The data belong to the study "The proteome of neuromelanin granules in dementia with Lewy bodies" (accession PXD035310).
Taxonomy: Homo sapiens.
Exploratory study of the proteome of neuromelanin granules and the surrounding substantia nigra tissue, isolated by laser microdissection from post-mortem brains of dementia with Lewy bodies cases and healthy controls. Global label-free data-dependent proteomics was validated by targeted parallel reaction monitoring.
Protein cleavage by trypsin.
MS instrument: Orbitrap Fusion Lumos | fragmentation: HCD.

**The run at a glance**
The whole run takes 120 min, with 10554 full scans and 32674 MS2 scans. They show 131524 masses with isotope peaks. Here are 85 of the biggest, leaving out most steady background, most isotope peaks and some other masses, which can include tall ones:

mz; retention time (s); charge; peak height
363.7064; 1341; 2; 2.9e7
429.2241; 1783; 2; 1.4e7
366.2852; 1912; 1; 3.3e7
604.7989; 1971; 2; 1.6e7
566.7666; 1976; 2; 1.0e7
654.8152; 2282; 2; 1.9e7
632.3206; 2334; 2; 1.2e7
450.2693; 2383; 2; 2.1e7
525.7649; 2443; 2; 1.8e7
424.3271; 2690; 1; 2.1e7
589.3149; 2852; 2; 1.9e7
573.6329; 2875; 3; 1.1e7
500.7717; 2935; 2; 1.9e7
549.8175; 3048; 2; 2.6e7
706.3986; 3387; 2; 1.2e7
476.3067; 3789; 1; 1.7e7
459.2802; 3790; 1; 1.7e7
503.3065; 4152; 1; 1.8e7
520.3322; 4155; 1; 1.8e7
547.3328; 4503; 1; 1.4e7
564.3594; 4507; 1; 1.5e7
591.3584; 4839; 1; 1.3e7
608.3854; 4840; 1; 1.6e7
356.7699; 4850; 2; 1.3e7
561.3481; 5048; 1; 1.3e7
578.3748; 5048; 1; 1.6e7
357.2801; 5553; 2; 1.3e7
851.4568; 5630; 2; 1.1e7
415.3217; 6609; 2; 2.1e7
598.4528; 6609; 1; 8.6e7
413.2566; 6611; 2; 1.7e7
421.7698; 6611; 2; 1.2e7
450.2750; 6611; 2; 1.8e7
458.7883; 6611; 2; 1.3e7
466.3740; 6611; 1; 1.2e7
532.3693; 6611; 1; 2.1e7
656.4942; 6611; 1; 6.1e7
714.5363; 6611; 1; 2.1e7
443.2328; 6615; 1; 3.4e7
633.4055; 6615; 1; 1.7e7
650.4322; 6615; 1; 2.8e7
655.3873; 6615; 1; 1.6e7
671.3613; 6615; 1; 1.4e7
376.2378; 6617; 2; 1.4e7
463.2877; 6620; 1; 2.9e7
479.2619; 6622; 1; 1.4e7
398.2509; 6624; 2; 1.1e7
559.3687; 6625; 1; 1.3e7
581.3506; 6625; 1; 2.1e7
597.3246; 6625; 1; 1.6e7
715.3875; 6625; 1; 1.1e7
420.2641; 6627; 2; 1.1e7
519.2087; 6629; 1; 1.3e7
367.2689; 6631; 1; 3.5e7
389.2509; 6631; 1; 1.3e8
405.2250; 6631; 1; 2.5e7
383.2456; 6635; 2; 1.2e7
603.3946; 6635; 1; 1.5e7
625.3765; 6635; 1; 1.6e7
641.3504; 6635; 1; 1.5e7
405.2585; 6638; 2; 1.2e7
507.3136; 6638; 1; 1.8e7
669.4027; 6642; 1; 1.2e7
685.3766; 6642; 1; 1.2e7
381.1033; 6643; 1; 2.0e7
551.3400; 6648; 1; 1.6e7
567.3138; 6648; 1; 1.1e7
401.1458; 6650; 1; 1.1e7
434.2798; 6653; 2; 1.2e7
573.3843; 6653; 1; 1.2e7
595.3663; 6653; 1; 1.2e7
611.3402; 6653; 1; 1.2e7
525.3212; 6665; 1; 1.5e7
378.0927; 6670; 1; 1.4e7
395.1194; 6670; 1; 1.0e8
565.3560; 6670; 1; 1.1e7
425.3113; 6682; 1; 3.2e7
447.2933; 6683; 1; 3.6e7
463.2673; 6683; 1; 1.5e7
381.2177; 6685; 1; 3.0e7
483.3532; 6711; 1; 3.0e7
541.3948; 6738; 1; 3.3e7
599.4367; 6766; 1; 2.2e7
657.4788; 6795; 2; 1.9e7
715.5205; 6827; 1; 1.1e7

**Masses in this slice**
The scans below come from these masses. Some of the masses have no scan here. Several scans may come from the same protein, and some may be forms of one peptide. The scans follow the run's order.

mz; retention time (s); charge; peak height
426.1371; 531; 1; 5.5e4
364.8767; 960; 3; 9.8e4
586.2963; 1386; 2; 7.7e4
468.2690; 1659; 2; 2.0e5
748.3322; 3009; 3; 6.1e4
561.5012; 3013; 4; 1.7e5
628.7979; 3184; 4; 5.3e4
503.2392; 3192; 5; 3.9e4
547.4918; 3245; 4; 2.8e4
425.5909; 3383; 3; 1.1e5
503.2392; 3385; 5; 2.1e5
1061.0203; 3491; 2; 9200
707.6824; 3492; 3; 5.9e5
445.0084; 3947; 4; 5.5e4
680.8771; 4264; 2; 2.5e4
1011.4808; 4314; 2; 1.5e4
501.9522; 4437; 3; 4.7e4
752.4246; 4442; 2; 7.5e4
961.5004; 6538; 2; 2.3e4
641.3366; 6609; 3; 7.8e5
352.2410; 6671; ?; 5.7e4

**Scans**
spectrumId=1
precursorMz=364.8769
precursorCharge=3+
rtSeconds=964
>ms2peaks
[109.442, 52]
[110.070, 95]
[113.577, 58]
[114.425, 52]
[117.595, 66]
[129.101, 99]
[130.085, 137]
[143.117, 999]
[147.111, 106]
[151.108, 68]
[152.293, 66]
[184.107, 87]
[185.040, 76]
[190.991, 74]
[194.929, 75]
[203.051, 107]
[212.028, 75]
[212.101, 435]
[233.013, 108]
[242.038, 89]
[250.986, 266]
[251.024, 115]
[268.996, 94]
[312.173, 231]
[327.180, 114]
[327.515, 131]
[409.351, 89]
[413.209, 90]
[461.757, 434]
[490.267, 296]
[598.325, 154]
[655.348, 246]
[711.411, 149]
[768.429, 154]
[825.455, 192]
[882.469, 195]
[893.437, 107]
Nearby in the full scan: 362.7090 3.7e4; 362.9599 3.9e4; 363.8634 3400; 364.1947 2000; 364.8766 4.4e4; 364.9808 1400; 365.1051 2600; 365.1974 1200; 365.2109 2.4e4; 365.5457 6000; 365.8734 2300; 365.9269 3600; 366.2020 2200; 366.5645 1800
Labelled peaks:
mz,ion
143.117,a1
461.757,y8++
825.455,y7
598.325,y5
711.411,y6
130.085,y1-NH3
147.111,y1
129.101,y1-H2O
110.070,H immonium
413.209,y3
Call: [Carbamidomethyl]-LPNLGKHEK
Assignment confidence: 0.35
Other contenders: LPNLGK[Carbamidomethyl]HEK (confidence 0.35)
Protein: Creatine kinase B-type (CKB, P12277), if the peptide is right

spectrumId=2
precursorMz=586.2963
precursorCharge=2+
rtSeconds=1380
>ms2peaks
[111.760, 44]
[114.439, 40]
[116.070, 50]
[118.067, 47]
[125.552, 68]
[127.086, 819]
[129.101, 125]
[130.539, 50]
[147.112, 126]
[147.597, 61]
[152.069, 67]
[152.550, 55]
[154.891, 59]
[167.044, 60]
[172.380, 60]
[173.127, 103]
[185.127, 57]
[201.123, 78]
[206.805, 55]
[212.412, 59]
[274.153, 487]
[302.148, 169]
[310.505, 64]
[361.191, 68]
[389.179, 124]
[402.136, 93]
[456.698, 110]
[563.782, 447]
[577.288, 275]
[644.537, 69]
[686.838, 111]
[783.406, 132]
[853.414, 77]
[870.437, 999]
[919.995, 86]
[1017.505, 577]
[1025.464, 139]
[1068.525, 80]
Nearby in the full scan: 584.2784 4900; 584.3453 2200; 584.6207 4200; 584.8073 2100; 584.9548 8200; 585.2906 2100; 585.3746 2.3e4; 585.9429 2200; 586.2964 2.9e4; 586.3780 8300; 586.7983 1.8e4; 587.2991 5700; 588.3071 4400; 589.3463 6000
Labelled peaks:
mz,ion
870.437,y8
127.086,a1
1017.505,y9
274.153,a2
577.288,prec-H2O++
302.148,b2
1025.464,b9
783.406,y7
147.112,y1
129.101,y1-H2O
389.179,b3
456.698,b8++
853.414,y8-NH3
185.127,internal-AL
Call: [Carbamidomethyl]-PFSNSHNALK
Assignment confidence: 0.55
Other contenders: none close
Protein: Creatine kinase B-type (CKB, P12277), if the peptide is right

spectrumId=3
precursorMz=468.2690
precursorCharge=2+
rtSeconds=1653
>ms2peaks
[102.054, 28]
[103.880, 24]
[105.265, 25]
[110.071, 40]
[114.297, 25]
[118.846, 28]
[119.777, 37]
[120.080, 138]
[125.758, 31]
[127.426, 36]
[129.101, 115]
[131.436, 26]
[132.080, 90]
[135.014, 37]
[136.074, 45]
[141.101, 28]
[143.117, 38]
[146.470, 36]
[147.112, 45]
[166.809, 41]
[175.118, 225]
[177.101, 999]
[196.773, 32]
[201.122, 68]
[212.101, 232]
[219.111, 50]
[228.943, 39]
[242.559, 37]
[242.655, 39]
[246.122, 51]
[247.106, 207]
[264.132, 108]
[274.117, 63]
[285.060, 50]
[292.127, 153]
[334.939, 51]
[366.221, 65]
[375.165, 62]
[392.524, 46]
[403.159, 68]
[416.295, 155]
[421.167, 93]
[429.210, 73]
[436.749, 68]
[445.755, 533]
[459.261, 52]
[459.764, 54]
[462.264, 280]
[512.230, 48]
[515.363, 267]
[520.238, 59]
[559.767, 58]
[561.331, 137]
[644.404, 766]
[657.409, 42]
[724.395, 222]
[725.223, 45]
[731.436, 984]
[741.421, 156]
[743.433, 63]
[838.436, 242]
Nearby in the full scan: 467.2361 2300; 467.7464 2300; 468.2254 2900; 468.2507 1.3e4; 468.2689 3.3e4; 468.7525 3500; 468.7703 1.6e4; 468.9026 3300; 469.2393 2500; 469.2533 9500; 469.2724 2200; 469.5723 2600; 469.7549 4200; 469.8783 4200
Labelled peaks:
mz,ion
177.101,a1
731.436,y6
644.404,y5
515.363,y4
175.118,y1
416.295,y3
292.127,b2
120.080,F immonium
264.132,a2
421.167,b3
403.159,b3-H2O
366.221,y6++
274.117,b2-H2O
520.238,b4
459.764,prec-H2O++ isotope
459.261,prec-H2O++
102.054,E immonium
Call: [Carbamidomethyl]-FSEVLKR
Assignment confidence: 0.80
Other contenders: none close
Protein: Creatine kinase B-type (CKB, P12277), if the peptide is right

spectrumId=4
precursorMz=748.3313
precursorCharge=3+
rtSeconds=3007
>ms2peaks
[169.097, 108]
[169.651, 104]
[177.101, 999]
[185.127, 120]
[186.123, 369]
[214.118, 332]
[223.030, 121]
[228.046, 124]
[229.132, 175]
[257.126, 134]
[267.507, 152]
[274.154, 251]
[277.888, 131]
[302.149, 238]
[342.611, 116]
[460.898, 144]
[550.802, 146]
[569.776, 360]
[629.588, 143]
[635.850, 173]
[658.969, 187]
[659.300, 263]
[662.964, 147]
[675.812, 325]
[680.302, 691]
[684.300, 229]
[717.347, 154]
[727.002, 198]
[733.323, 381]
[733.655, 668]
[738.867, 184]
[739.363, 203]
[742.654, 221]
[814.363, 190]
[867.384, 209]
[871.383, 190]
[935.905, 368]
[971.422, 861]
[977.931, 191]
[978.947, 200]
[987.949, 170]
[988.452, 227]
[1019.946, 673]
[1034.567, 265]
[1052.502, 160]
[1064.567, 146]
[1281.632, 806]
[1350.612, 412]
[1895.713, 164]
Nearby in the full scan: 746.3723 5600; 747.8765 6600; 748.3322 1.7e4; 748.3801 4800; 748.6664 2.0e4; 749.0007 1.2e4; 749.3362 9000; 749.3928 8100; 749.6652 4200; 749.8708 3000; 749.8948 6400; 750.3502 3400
Labelled peaks:
mz,ion
177.101,a1
971.422,y17++
680.302,y18+++
1019.946,y18++
1350.612,y12
935.905,y16++
569.776,y10++
675.812,y12++
274.154,a2
302.149,b2
988.452,y18-CH4SO++ isotope
742.654,prec-NH3+++
867.384,y7
727.002,prec-CH4SO+++
814.363,b14++
871.383,b15++
987.949,y18-CH4SO++
Call: [Carbamidomethyl]-FPAEDEFPDLSAHNNHM[Oxidation]AK
Assignment confidence: 0.30
Other contenders: none close
Protein: Creatine kinase B-type (CKB, P12277), if the peptide is right

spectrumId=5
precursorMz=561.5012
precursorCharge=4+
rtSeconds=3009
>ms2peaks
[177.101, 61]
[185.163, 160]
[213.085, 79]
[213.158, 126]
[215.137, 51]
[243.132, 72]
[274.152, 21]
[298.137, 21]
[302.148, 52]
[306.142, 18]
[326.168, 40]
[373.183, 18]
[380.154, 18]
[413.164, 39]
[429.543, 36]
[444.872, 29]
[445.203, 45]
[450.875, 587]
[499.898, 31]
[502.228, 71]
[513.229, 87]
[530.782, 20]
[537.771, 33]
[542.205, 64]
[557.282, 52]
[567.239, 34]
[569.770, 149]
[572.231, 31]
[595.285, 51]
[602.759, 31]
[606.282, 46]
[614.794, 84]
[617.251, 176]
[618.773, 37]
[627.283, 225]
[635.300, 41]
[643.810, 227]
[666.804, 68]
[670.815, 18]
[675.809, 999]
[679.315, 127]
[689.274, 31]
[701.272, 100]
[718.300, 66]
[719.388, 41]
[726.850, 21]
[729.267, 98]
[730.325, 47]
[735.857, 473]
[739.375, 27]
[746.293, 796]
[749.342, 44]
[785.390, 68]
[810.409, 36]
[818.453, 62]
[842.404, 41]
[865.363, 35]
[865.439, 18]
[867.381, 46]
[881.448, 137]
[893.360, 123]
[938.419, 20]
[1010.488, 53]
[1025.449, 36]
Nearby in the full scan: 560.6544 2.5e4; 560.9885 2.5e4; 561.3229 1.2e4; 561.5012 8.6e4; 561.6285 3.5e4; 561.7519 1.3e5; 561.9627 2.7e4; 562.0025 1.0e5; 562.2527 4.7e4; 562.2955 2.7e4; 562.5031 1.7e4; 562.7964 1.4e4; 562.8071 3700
Labelled peaks:
mz,ion
675.809,y12++
746.293,b6
450.875,y12+++
643.810,y12-CH4SO++
627.283,y11++
617.251,b5
569.770,y10++
893.360,b7
513.229,y9++
213.085,internal-PD
502.228,b4
666.804,y12-H2O++
718.300,a6
542.205,internal-PAEDE
177.101,a1
302.148,b2
595.285,y11-CH4SO++
730.325,y6
867.381,y7
749.342,y13++
326.168,internal-PDL
413.164,internal-PAED
618.773,y11-NH3++
1025.449,y9
865.363,a7
537.771,y10-CH4SO++
499.898,y13+++
689.274,internal-PAEDEF
298.137,internal-PAE
274.152,a2
938.419,y8
373.183,b3
Call: [Carbamidomethyl]-FPAEDEFPDLSAHNNHM[Oxidation]AK
Assignment confidence: 0.70
Other contenders: none close
Protein: Creatine kinase B-type (CKB, P12277), if the peptide is right

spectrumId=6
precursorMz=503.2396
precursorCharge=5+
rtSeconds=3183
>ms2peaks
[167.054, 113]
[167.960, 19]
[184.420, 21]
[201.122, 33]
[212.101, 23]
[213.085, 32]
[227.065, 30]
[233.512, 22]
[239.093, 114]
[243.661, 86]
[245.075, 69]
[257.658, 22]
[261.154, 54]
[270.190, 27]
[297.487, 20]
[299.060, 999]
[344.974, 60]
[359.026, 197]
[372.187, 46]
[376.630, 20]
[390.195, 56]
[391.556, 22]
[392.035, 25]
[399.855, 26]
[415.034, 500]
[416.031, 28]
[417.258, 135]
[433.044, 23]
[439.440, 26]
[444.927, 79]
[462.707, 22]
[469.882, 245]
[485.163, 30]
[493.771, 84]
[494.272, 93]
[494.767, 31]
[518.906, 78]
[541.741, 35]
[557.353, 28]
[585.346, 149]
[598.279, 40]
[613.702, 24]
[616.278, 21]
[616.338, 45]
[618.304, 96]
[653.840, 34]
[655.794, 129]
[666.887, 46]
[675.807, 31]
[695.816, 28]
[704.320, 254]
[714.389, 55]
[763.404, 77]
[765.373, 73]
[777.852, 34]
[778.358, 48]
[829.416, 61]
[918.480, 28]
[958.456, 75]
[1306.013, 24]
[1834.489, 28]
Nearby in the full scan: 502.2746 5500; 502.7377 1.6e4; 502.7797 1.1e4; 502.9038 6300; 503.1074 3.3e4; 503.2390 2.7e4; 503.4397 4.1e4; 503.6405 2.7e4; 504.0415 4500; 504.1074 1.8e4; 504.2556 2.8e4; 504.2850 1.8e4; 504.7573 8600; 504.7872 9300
Labelled peaks:
mz,ion
704.320,y12++
469.882,y12+++
585.346,b5
417.258,b3
655.794,y11++
518.906,y13+++
958.456,b8
829.416,b7
714.389,b6
778.358,y13++ isotope
598.279,y10++
541.741,y9++
777.852,y13++
201.122,y2-NH3
557.353,a5
270.190,b2
462.707,y7++
257.658,b4++
616.278,y5
Call: LRFPAEDEFPDLSAH[Carbamidomethyl]NNHM[Oxidation]AK
Assignment confidence: 0.60
Other contenders: LRFPAEDEFPDLSAHNNH[Carbamidomethyl]M[Oxidation]AK (confidence 0.10)
Protein: Creatine kinase B-type (CKB, P12277), if the peptide is right

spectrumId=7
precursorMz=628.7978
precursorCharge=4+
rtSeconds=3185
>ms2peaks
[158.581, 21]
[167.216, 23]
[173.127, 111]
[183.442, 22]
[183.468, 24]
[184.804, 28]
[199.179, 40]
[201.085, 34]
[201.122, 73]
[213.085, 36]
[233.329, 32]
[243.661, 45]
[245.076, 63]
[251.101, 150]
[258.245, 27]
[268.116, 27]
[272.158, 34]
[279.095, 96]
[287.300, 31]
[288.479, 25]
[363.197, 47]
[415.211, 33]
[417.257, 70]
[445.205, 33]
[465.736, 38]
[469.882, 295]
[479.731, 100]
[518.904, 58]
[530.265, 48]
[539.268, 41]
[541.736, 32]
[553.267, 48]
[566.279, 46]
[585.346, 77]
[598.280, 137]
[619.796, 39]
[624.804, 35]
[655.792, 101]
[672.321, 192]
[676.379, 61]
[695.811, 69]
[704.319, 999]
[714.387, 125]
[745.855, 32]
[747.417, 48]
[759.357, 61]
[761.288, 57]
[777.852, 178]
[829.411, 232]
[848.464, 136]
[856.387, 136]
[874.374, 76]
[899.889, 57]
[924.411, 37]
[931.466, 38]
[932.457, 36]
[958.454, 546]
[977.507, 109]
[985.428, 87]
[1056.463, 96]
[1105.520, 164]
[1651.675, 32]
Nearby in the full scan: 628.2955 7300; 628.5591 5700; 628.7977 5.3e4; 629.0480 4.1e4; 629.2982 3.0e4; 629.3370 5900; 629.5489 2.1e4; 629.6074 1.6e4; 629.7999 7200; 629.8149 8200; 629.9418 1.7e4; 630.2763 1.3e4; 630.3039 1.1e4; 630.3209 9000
Labelled peaks:
mz,ion
704.319,y12++
958.454,b8
469.882,y12+++
829.411,b7
672.321,y12-CH4SO++
777.852,y13++
1105.520,b9
598.280,y10++
714.387,b6
655.792,y11++
479.731,b8++
585.346,b5
201.122,y2-NH3
417.257,b3
695.811,y12-NH3++
245.076,internal-ED
759.357,b13++
518.904,y13+++
899.889,y15++
553.267,b9++
566.279,y10-CH4SO++
924.411,y7
213.085,internal-PD
272.158,internal-LSA
201.085,internal-AE
415.211,b7++
445.205,internal-FPAE
541.736,y9++
745.855,y13-CH4SO++
Call: LRFPAEDEFPDLSAHNNH[Carbamidomethyl]M[Oxidation]AK
Assignment confidence: 0.35
Other contenders: LRFPAEDEFPDLSAH[Carbamidomethyl]NNHM[Oxidation]AK (confidence 0.35)
Protein: Creatine kinase B-type (CKB, P12277), if the peptide is right

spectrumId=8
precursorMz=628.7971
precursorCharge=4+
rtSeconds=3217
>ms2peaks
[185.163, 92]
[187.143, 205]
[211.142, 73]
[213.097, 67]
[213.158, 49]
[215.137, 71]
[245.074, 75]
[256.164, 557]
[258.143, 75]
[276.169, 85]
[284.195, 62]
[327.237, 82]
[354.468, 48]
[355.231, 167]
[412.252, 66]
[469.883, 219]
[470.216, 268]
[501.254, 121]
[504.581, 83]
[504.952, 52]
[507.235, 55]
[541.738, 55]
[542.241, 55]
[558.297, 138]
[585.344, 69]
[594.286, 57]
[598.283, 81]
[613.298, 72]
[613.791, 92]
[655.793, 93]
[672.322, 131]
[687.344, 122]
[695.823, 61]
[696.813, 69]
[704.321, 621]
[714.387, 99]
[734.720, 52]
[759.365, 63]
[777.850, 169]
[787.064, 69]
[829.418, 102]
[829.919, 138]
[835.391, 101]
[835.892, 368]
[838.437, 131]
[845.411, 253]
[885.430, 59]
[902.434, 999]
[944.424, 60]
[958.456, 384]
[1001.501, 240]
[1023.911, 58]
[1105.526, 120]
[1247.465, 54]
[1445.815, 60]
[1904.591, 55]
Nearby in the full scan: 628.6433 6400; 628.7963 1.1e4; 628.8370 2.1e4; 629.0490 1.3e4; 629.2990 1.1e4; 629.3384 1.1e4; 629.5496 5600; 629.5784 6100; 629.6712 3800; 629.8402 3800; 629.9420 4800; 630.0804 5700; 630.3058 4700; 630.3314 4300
Labelled peaks:
mz,ion
704.321,y12++
958.456,b8
470.216,y12+++ isotope
469.883,y12+++
777.850,y13++
672.322,y12-CH4SO++
1105.526,b9
829.418,b7
714.387,b6
655.793,y11++
598.283,y10++
585.344,b5
759.365,b13++
542.241,y4-NH3
541.738,y9++
Call: LRFPAEDEFPDLSAHNNH[Carbamidomethyl]M[Oxidation]AK
Assignment confidence: 0.20
Other contenders: LRFPAEDEFPDLSAH[Carbamidomethyl]NNHM[Oxidation]AK (confidence 0.15)
Protein: Creatine kinase B-type (CKB, P12277), if the peptide is right

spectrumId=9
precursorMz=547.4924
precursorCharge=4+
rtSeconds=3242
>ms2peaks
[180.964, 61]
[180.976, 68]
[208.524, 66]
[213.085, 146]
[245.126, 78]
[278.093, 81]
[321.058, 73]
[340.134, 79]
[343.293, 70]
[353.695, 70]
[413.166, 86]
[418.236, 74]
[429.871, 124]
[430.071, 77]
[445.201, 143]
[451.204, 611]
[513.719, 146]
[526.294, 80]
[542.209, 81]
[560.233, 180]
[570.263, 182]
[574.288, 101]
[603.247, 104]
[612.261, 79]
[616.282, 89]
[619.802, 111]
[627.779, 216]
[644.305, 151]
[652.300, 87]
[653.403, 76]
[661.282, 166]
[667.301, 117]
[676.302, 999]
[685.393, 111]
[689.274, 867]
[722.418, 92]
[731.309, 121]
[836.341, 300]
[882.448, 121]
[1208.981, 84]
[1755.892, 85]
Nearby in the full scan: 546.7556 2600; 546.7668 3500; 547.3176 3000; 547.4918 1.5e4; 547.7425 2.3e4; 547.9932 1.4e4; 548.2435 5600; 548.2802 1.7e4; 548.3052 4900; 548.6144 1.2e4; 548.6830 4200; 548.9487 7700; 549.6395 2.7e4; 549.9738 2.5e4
Labelled peaks:
mz,ion
676.302,y12++
689.274,b6
451.204,y12+++
836.341,b7
627.779,y11++
570.263,y10++
560.233,b5
661.282,a6
644.305,y12-CH4SO++
513.719,y9++
213.085,internal-PD
445.201,b4
731.309,y6
667.301,y12-H2O++
616.282,y5
413.166,internal-PAED
542.209,internal-PAEDE
245.126,b2
Call: FPAEDEFPDLSAHN[Deamidated]NHM[Oxidation]AK
Assignment confidence: 0.90
Other contenders: FPAEDEFPDLSAHNN[Deamidated]HM[Oxidation]AK (confidence 0.05)
Protein: Creatine kinase B-type (CKB, P12277)

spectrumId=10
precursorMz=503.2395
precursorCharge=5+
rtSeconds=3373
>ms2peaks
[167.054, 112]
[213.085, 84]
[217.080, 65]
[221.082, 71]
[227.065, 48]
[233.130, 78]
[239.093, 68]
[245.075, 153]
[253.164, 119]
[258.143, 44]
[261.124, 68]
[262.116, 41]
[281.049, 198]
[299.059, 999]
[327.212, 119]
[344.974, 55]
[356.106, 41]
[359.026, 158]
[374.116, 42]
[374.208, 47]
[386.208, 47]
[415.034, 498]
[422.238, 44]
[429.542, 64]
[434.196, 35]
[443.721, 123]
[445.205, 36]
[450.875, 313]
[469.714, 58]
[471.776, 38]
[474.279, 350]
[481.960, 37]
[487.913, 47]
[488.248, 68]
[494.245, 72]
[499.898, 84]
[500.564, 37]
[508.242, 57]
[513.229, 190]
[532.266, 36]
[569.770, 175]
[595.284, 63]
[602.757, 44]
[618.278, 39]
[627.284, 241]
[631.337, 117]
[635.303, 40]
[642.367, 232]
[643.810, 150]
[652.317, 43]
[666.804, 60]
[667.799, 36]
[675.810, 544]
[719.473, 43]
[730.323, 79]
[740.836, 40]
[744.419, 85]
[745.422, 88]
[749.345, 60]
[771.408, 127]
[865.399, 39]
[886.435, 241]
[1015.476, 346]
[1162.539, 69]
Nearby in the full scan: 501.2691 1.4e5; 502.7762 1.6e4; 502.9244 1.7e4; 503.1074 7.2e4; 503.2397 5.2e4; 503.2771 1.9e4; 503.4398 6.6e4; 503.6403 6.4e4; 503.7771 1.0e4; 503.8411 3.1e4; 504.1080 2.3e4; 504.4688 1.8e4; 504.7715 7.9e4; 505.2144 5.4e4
Labelled peaks:
mz,ion
675.810,y12++
474.279,b3
1015.476,b8
450.875,y12+++
886.435,b7
627.284,y11++
642.367,b5
513.229,y9++
569.770,y10++
245.075,internal-ED
643.810,y12-CH4SO++
771.408,b6
443.721,b7++
327.212,b2
213.085,internal-PD
499.898,y13+++
730.323,y6
1162.539,b9
217.080,internal-ED-CO
595.284,y11-CH4SO++
666.804,y12-H2O++
749.345,y13++
469.714,y8++
508.242,b8++
227.065,internal-ED-H2O
386.208,b6++
374.116,internal-EDE
356.106,internal-EDE-H2O
740.836,y13-NH3++
618.278,y11-H2O++
445.205,internal-FPAE
434.196,y7++
Call: [Carbamidomethyl]-LRFPAEDEFPDLSAHNNHM[Oxidation]AK
Assignment confidence: 0.70
Other contenders: none close
Protein: Creatine kinase B-type (CKB, P12277), if the peptide is right

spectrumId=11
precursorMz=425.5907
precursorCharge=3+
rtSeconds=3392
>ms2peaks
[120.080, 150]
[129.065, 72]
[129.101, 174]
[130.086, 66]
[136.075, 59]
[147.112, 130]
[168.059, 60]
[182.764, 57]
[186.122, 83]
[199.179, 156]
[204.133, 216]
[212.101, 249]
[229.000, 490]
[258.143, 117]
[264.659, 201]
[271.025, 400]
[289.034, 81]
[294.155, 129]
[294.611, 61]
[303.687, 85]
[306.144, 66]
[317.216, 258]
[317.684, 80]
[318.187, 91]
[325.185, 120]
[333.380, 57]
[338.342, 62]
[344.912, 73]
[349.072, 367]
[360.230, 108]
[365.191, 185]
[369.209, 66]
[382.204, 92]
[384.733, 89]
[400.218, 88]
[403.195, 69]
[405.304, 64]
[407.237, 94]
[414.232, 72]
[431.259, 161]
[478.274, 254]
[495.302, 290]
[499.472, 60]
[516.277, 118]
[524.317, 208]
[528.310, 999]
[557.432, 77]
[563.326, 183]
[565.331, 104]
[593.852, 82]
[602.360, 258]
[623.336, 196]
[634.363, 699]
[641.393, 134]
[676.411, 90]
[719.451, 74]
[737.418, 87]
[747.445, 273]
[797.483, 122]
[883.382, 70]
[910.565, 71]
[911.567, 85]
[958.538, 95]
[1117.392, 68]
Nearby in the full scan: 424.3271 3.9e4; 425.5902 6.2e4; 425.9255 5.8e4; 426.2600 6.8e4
Labelled peaks:
mz,ion
528.310,y5
634.363,b6
747.445,b7
317.216,y3
602.360,y11++
478.274,b5
212.101,internal-PN
204.133,y2
524.317,y9++
264.659,y5++
365.191,b4
129.101,y1-H2O
431.259,y4
641.393,y6
147.112,y1
294.155,internal-GVH
797.483,y7
325.185,internal-LPN
565.331,y10-NH3++
958.538,b9
407.237,internal-HIK[Formyl]
382.204,internal-PNLG
186.122,y2-H2O
593.852,y11-NH3++
317.684,b6++
719.451,a7
129.065,b2
414.232,y4-NH3
910.565,y8
130.086,y1-NH3
Call: AGVHIK[Formyl]LPNLGK
Assignment confidence: 0.90
Other contenders: none close
Protein: Creatine kinase B-type (CKB, P12277)

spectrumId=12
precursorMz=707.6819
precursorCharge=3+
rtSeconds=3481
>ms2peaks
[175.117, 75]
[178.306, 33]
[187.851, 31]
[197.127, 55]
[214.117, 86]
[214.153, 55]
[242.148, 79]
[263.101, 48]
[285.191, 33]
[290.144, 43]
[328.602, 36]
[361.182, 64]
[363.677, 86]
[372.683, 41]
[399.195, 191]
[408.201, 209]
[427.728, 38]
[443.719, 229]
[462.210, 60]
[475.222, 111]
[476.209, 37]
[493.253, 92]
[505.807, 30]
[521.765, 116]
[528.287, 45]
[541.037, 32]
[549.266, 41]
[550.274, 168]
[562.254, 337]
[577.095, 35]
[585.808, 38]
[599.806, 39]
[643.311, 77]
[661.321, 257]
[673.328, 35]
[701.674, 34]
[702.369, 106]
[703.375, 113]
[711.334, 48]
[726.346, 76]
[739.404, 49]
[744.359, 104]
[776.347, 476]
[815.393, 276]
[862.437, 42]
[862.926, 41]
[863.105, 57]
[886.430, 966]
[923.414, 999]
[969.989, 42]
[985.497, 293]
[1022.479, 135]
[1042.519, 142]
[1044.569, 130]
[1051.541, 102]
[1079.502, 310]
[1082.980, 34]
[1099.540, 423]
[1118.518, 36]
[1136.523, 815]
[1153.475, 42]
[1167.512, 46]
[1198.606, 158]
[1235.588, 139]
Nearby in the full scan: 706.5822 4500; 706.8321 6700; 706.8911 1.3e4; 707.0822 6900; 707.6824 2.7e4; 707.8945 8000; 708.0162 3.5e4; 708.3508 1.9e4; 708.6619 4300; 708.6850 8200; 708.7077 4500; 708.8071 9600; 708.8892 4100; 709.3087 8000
Labelled peaks:
mz,ion
923.414,y8
886.430,b10
1136.523,y11
776.347,y7
1099.540,b13
562.254,y5
1079.502,y10
985.497,b11
815.393,b9
661.321,y6
443.719,b10++
408.201,b9++
399.195,b9-H2O++
550.274,b13++
1198.606,b14
1042.519,b12
1235.588,y12
1022.479,y9
521.765,b12++
475.222,y4
744.359,b8
493.253,b11++
214.117,internal-GGV
363.677,b8-H2O++
242.148,internal-AAV
643.311,b7
726.346,b8-H2O
175.117,y1
361.182,y3
462.210,y8++
263.101,internal-FD
528.287,b6
290.144,y2
372.683,b8++
599.806,b14++
1118.518,y11-H2O
701.674,prec-H2O+++
Call: RGTGGVDTAAVGGVFDVSNADR
Assignment confidence: 0.99
Other contenders: none close
Protein: Creatine kinase B-type (CKB, P12277)

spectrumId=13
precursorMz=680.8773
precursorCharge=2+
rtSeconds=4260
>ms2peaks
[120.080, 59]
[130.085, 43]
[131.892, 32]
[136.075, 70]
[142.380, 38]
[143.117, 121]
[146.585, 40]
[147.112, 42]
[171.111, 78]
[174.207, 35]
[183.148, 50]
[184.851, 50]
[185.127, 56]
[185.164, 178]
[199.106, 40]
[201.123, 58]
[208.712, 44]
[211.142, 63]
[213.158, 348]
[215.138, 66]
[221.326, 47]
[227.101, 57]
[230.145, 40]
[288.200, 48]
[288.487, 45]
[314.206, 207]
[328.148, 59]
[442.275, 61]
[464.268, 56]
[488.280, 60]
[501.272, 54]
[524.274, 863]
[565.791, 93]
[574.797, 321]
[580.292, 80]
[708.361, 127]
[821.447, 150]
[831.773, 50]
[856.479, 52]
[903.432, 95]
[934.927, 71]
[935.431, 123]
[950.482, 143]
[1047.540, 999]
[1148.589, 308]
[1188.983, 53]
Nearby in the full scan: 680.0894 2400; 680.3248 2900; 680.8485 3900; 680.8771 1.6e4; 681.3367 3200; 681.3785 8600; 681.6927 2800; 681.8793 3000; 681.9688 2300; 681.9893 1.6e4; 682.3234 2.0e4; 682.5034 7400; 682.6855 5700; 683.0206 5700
Labelled peaks:
mz,ion
1047.540,y8
524.274,y8++
213.158,b2
574.797,y9++
1148.589,y9
314.206,b3
185.164,a2
821.447,y6
950.482,y7
708.361,y5
565.791,y9-H2O++
171.111,internal-TP-CO
136.075,Y immonium
215.138,internal-LT
328.148,internal-TPE
227.101,internal-PE
288.200,y2
199.106,internal-TP
Call: VLTPELYAE[Carbamidomethyl]LR
Assignment confidence: 0.45
Other contenders: none close
Protein: Creatine kinase B-type (CKB, P12277), if the peptide is right

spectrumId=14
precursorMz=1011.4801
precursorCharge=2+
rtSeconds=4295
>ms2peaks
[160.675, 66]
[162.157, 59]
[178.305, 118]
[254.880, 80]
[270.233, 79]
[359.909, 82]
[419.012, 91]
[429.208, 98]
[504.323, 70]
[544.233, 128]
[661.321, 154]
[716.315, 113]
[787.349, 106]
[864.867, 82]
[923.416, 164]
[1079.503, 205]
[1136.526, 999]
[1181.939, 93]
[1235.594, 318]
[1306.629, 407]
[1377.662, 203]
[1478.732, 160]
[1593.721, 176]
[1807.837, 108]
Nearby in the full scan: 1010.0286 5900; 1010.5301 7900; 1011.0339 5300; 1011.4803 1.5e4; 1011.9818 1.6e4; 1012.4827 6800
Labelled peaks:
mz,ion
1136.526,y11
1306.629,y13
1235.594,y12
1079.503,y10
1377.662,y14
923.416,y8
661.321,y6
544.233,b6
716.315,b8
787.349,b9
429.208,b5
Call: [Carbamidomethyl]-GTGGVDTAAVGGVFDVSNADR
Assignment confidence: 0.35
Other contenders: none close
Protein: Creatine kinase B-type (CKB, P12277), if the peptide is right

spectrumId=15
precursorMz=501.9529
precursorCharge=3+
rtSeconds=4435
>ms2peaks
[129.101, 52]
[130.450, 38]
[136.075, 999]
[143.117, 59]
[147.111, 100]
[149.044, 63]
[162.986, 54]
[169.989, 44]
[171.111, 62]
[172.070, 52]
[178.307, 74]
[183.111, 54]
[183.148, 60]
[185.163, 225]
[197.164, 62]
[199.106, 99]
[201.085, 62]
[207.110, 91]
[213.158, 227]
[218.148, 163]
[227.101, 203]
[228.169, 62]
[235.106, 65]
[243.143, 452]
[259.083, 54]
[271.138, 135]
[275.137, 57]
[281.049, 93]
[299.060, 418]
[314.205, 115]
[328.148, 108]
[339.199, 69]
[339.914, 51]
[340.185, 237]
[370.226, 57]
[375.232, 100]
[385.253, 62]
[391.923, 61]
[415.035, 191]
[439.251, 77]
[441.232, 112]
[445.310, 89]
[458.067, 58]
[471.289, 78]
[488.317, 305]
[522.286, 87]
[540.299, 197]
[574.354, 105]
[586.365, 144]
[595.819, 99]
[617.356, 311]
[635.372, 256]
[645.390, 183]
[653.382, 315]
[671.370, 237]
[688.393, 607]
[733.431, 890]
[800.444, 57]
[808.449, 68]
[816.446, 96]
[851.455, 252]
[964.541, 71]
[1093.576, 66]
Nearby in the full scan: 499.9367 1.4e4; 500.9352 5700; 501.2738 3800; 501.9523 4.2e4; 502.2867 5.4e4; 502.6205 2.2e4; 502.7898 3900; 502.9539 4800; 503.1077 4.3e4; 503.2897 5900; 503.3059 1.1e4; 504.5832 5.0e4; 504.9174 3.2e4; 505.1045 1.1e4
Labelled peaks:
mz,ion
136.075,Y immonium
688.393,y6
653.382,b6
617.356,y5
488.317,y4
635.372,b6-H2O
851.455,y7
340.185,internal-PEL
671.370,y6-NH3
213.158,b2
185.163,a2
227.101,internal-PE
540.299,b5
218.148,y2
314.205,b3
441.232,internal-LTPE
328.148,internal-TPE
375.232,y3
147.111,y1
595.819,y10++
199.106,internal-TP
816.446,b7
207.110,internal-YA-CO
522.286,b5-H2O
471.289,y4-NH3
964.541,y8
1093.576,y9
235.106,internal-YA
201.085,internal-AE
171.111,internal-TP-CO
129.101,y1-H2O
Call: VLTPELYAELR[Deamidated]AK
Assignment confidence: 0.90
Other contenders: none close
Protein: Creatine kinase B-type (CKB, P12277)

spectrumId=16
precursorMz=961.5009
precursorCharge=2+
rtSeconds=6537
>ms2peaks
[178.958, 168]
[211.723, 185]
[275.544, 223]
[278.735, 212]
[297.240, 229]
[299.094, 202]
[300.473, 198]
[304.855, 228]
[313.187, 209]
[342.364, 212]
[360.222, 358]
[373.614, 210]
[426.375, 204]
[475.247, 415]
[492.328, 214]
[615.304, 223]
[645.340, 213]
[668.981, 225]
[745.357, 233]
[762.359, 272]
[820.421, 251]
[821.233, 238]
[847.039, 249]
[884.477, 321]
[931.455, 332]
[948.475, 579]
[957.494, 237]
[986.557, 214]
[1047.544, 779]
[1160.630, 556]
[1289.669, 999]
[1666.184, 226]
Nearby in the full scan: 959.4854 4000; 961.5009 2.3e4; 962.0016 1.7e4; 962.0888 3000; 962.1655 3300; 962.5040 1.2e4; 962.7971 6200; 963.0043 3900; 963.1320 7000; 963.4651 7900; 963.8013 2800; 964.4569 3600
Labelled peaks: none
Call: no reliable match

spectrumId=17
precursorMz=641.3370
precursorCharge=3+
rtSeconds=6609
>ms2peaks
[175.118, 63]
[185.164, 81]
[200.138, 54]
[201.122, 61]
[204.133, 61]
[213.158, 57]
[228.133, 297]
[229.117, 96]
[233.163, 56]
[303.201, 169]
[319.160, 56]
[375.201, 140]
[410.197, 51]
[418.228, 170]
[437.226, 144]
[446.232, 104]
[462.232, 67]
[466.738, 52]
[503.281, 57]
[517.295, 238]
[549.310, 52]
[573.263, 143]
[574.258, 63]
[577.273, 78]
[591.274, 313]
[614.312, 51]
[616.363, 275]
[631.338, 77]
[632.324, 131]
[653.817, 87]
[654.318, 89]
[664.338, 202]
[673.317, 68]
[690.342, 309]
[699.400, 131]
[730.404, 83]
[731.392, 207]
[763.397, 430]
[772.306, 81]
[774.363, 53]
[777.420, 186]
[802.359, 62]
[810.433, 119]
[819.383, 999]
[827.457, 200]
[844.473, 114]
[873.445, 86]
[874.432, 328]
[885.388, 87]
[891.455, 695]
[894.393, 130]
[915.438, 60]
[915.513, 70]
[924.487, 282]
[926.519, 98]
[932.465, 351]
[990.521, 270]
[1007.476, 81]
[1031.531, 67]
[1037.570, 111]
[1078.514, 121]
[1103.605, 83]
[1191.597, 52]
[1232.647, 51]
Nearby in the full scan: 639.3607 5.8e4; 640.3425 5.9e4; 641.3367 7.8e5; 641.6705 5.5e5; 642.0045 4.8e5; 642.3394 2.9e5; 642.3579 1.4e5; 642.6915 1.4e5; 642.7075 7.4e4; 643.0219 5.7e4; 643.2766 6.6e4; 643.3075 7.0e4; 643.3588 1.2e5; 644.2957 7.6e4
Labelled peaks:
mz,ion
819.383,b7
891.455,y8
763.397,y7
932.465,b8
874.432,y8-NH3
591.274,b5
690.342,b6
228.133,b2
616.363,y6
990.521,y9
517.295,y5
827.457,y8-CH4SO
418.228,y4
303.201,y3
437.226,y8-H2O++
573.263,b5-H2O
375.201,b3
699.400,y7-CH4SO
446.232,y8++
926.519,y9-CH4SO
229.117,internal-EV
873.445,y8-H2O
1103.605,y10
185.164,internal-LV-CO
1031.531,b9
462.232,b4
201.122,internal-EV-CO
213.158,internal-LV
200.138,a2
1232.647,y11
Call: [Carbamidomethyl]-LGFSEVELVQM[Oxidation]VVDGVK
Assignment confidence: 0.40
Other contenders: none close
Protein: Creatine kinase B-type (CKB, P12277), if the peptide is right

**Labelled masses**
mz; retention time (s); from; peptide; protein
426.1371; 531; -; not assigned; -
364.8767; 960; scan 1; [Carbamidomethyl]-LPNLGKHEK (only a guess); CKB, if the peptide is right
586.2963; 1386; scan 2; [Carbamidomethyl]-PFSNSHNALK (uncertain); CKB, if the peptide is right
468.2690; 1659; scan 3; [Carbamidomethyl]-FSEVLKR (uncertain); CKB, if the peptide is right
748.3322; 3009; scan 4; [Carbamidomethyl]-FPAEDEFPDLSAHNNHM[Oxidation]AK (only a guess); CKB, if the peptide is right
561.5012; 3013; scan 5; [Carbamidomethyl]-FPAEDEFPDLSAHNNHM[Oxidation]AK (uncertain); CKB, if the peptide is right
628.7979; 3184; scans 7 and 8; LRFPAEDEFPDLSAHNNH[Carbamidomethyl]M[Oxidation]AK (only a guess); CKB, if the peptide is right
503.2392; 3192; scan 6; LRFPAEDEFPDLSAH[Carbamidomethyl]NNHM[Oxidation]AK (uncertain); CKB, if the peptide is right
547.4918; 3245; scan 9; FPAEDEFPDLSAHN[Deamidated]NHM[Oxidation]AK (site uncertain); CKB
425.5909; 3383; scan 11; AGVHIK[Formyl]LPNLGK; CKB
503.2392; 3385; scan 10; [Carbamidomethyl]-LRFPAEDEFPDLSAHNNHM[Oxidation]AK (uncertain); CKB, if the peptide is right
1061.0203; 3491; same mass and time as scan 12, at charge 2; RGTGGVDTAAVGGVFDVSNADR; CKB
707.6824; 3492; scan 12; RGTGGVDTAAVGGVFDVSNADR; CKB
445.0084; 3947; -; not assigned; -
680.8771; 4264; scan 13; VLTPELYAE[Carbamidomethyl]LR (only a guess); CKB, if the peptide is right
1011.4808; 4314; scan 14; [Carbamidomethyl]-GTGGVDTAAVGGVFDVSNADR (only a guess); CKB, if the peptide is right
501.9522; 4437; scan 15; VLTPELYAELR[Deamidated]AK; CKB
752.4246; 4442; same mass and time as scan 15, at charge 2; VLTPELYAELR[Deamidated]AK; CKB
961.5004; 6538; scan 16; not assigned; -
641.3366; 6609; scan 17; [Carbamidomethyl]-LGFSEVELVQM[Oxidation]VVDGVK (only a guess); CKB, if the peptide is right
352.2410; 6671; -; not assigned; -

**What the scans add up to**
- Scans 9, 11, 12 and 15: 4 peptides of Creatine kinase B-type (CKB, P12277). These scans cover residues 14-45, 293-304 and 320-341 of its 381 residues. Scans 1, 2, 3, 4, 5, 6, 7, 8, 10, 13, 14 and 17 may belong here too.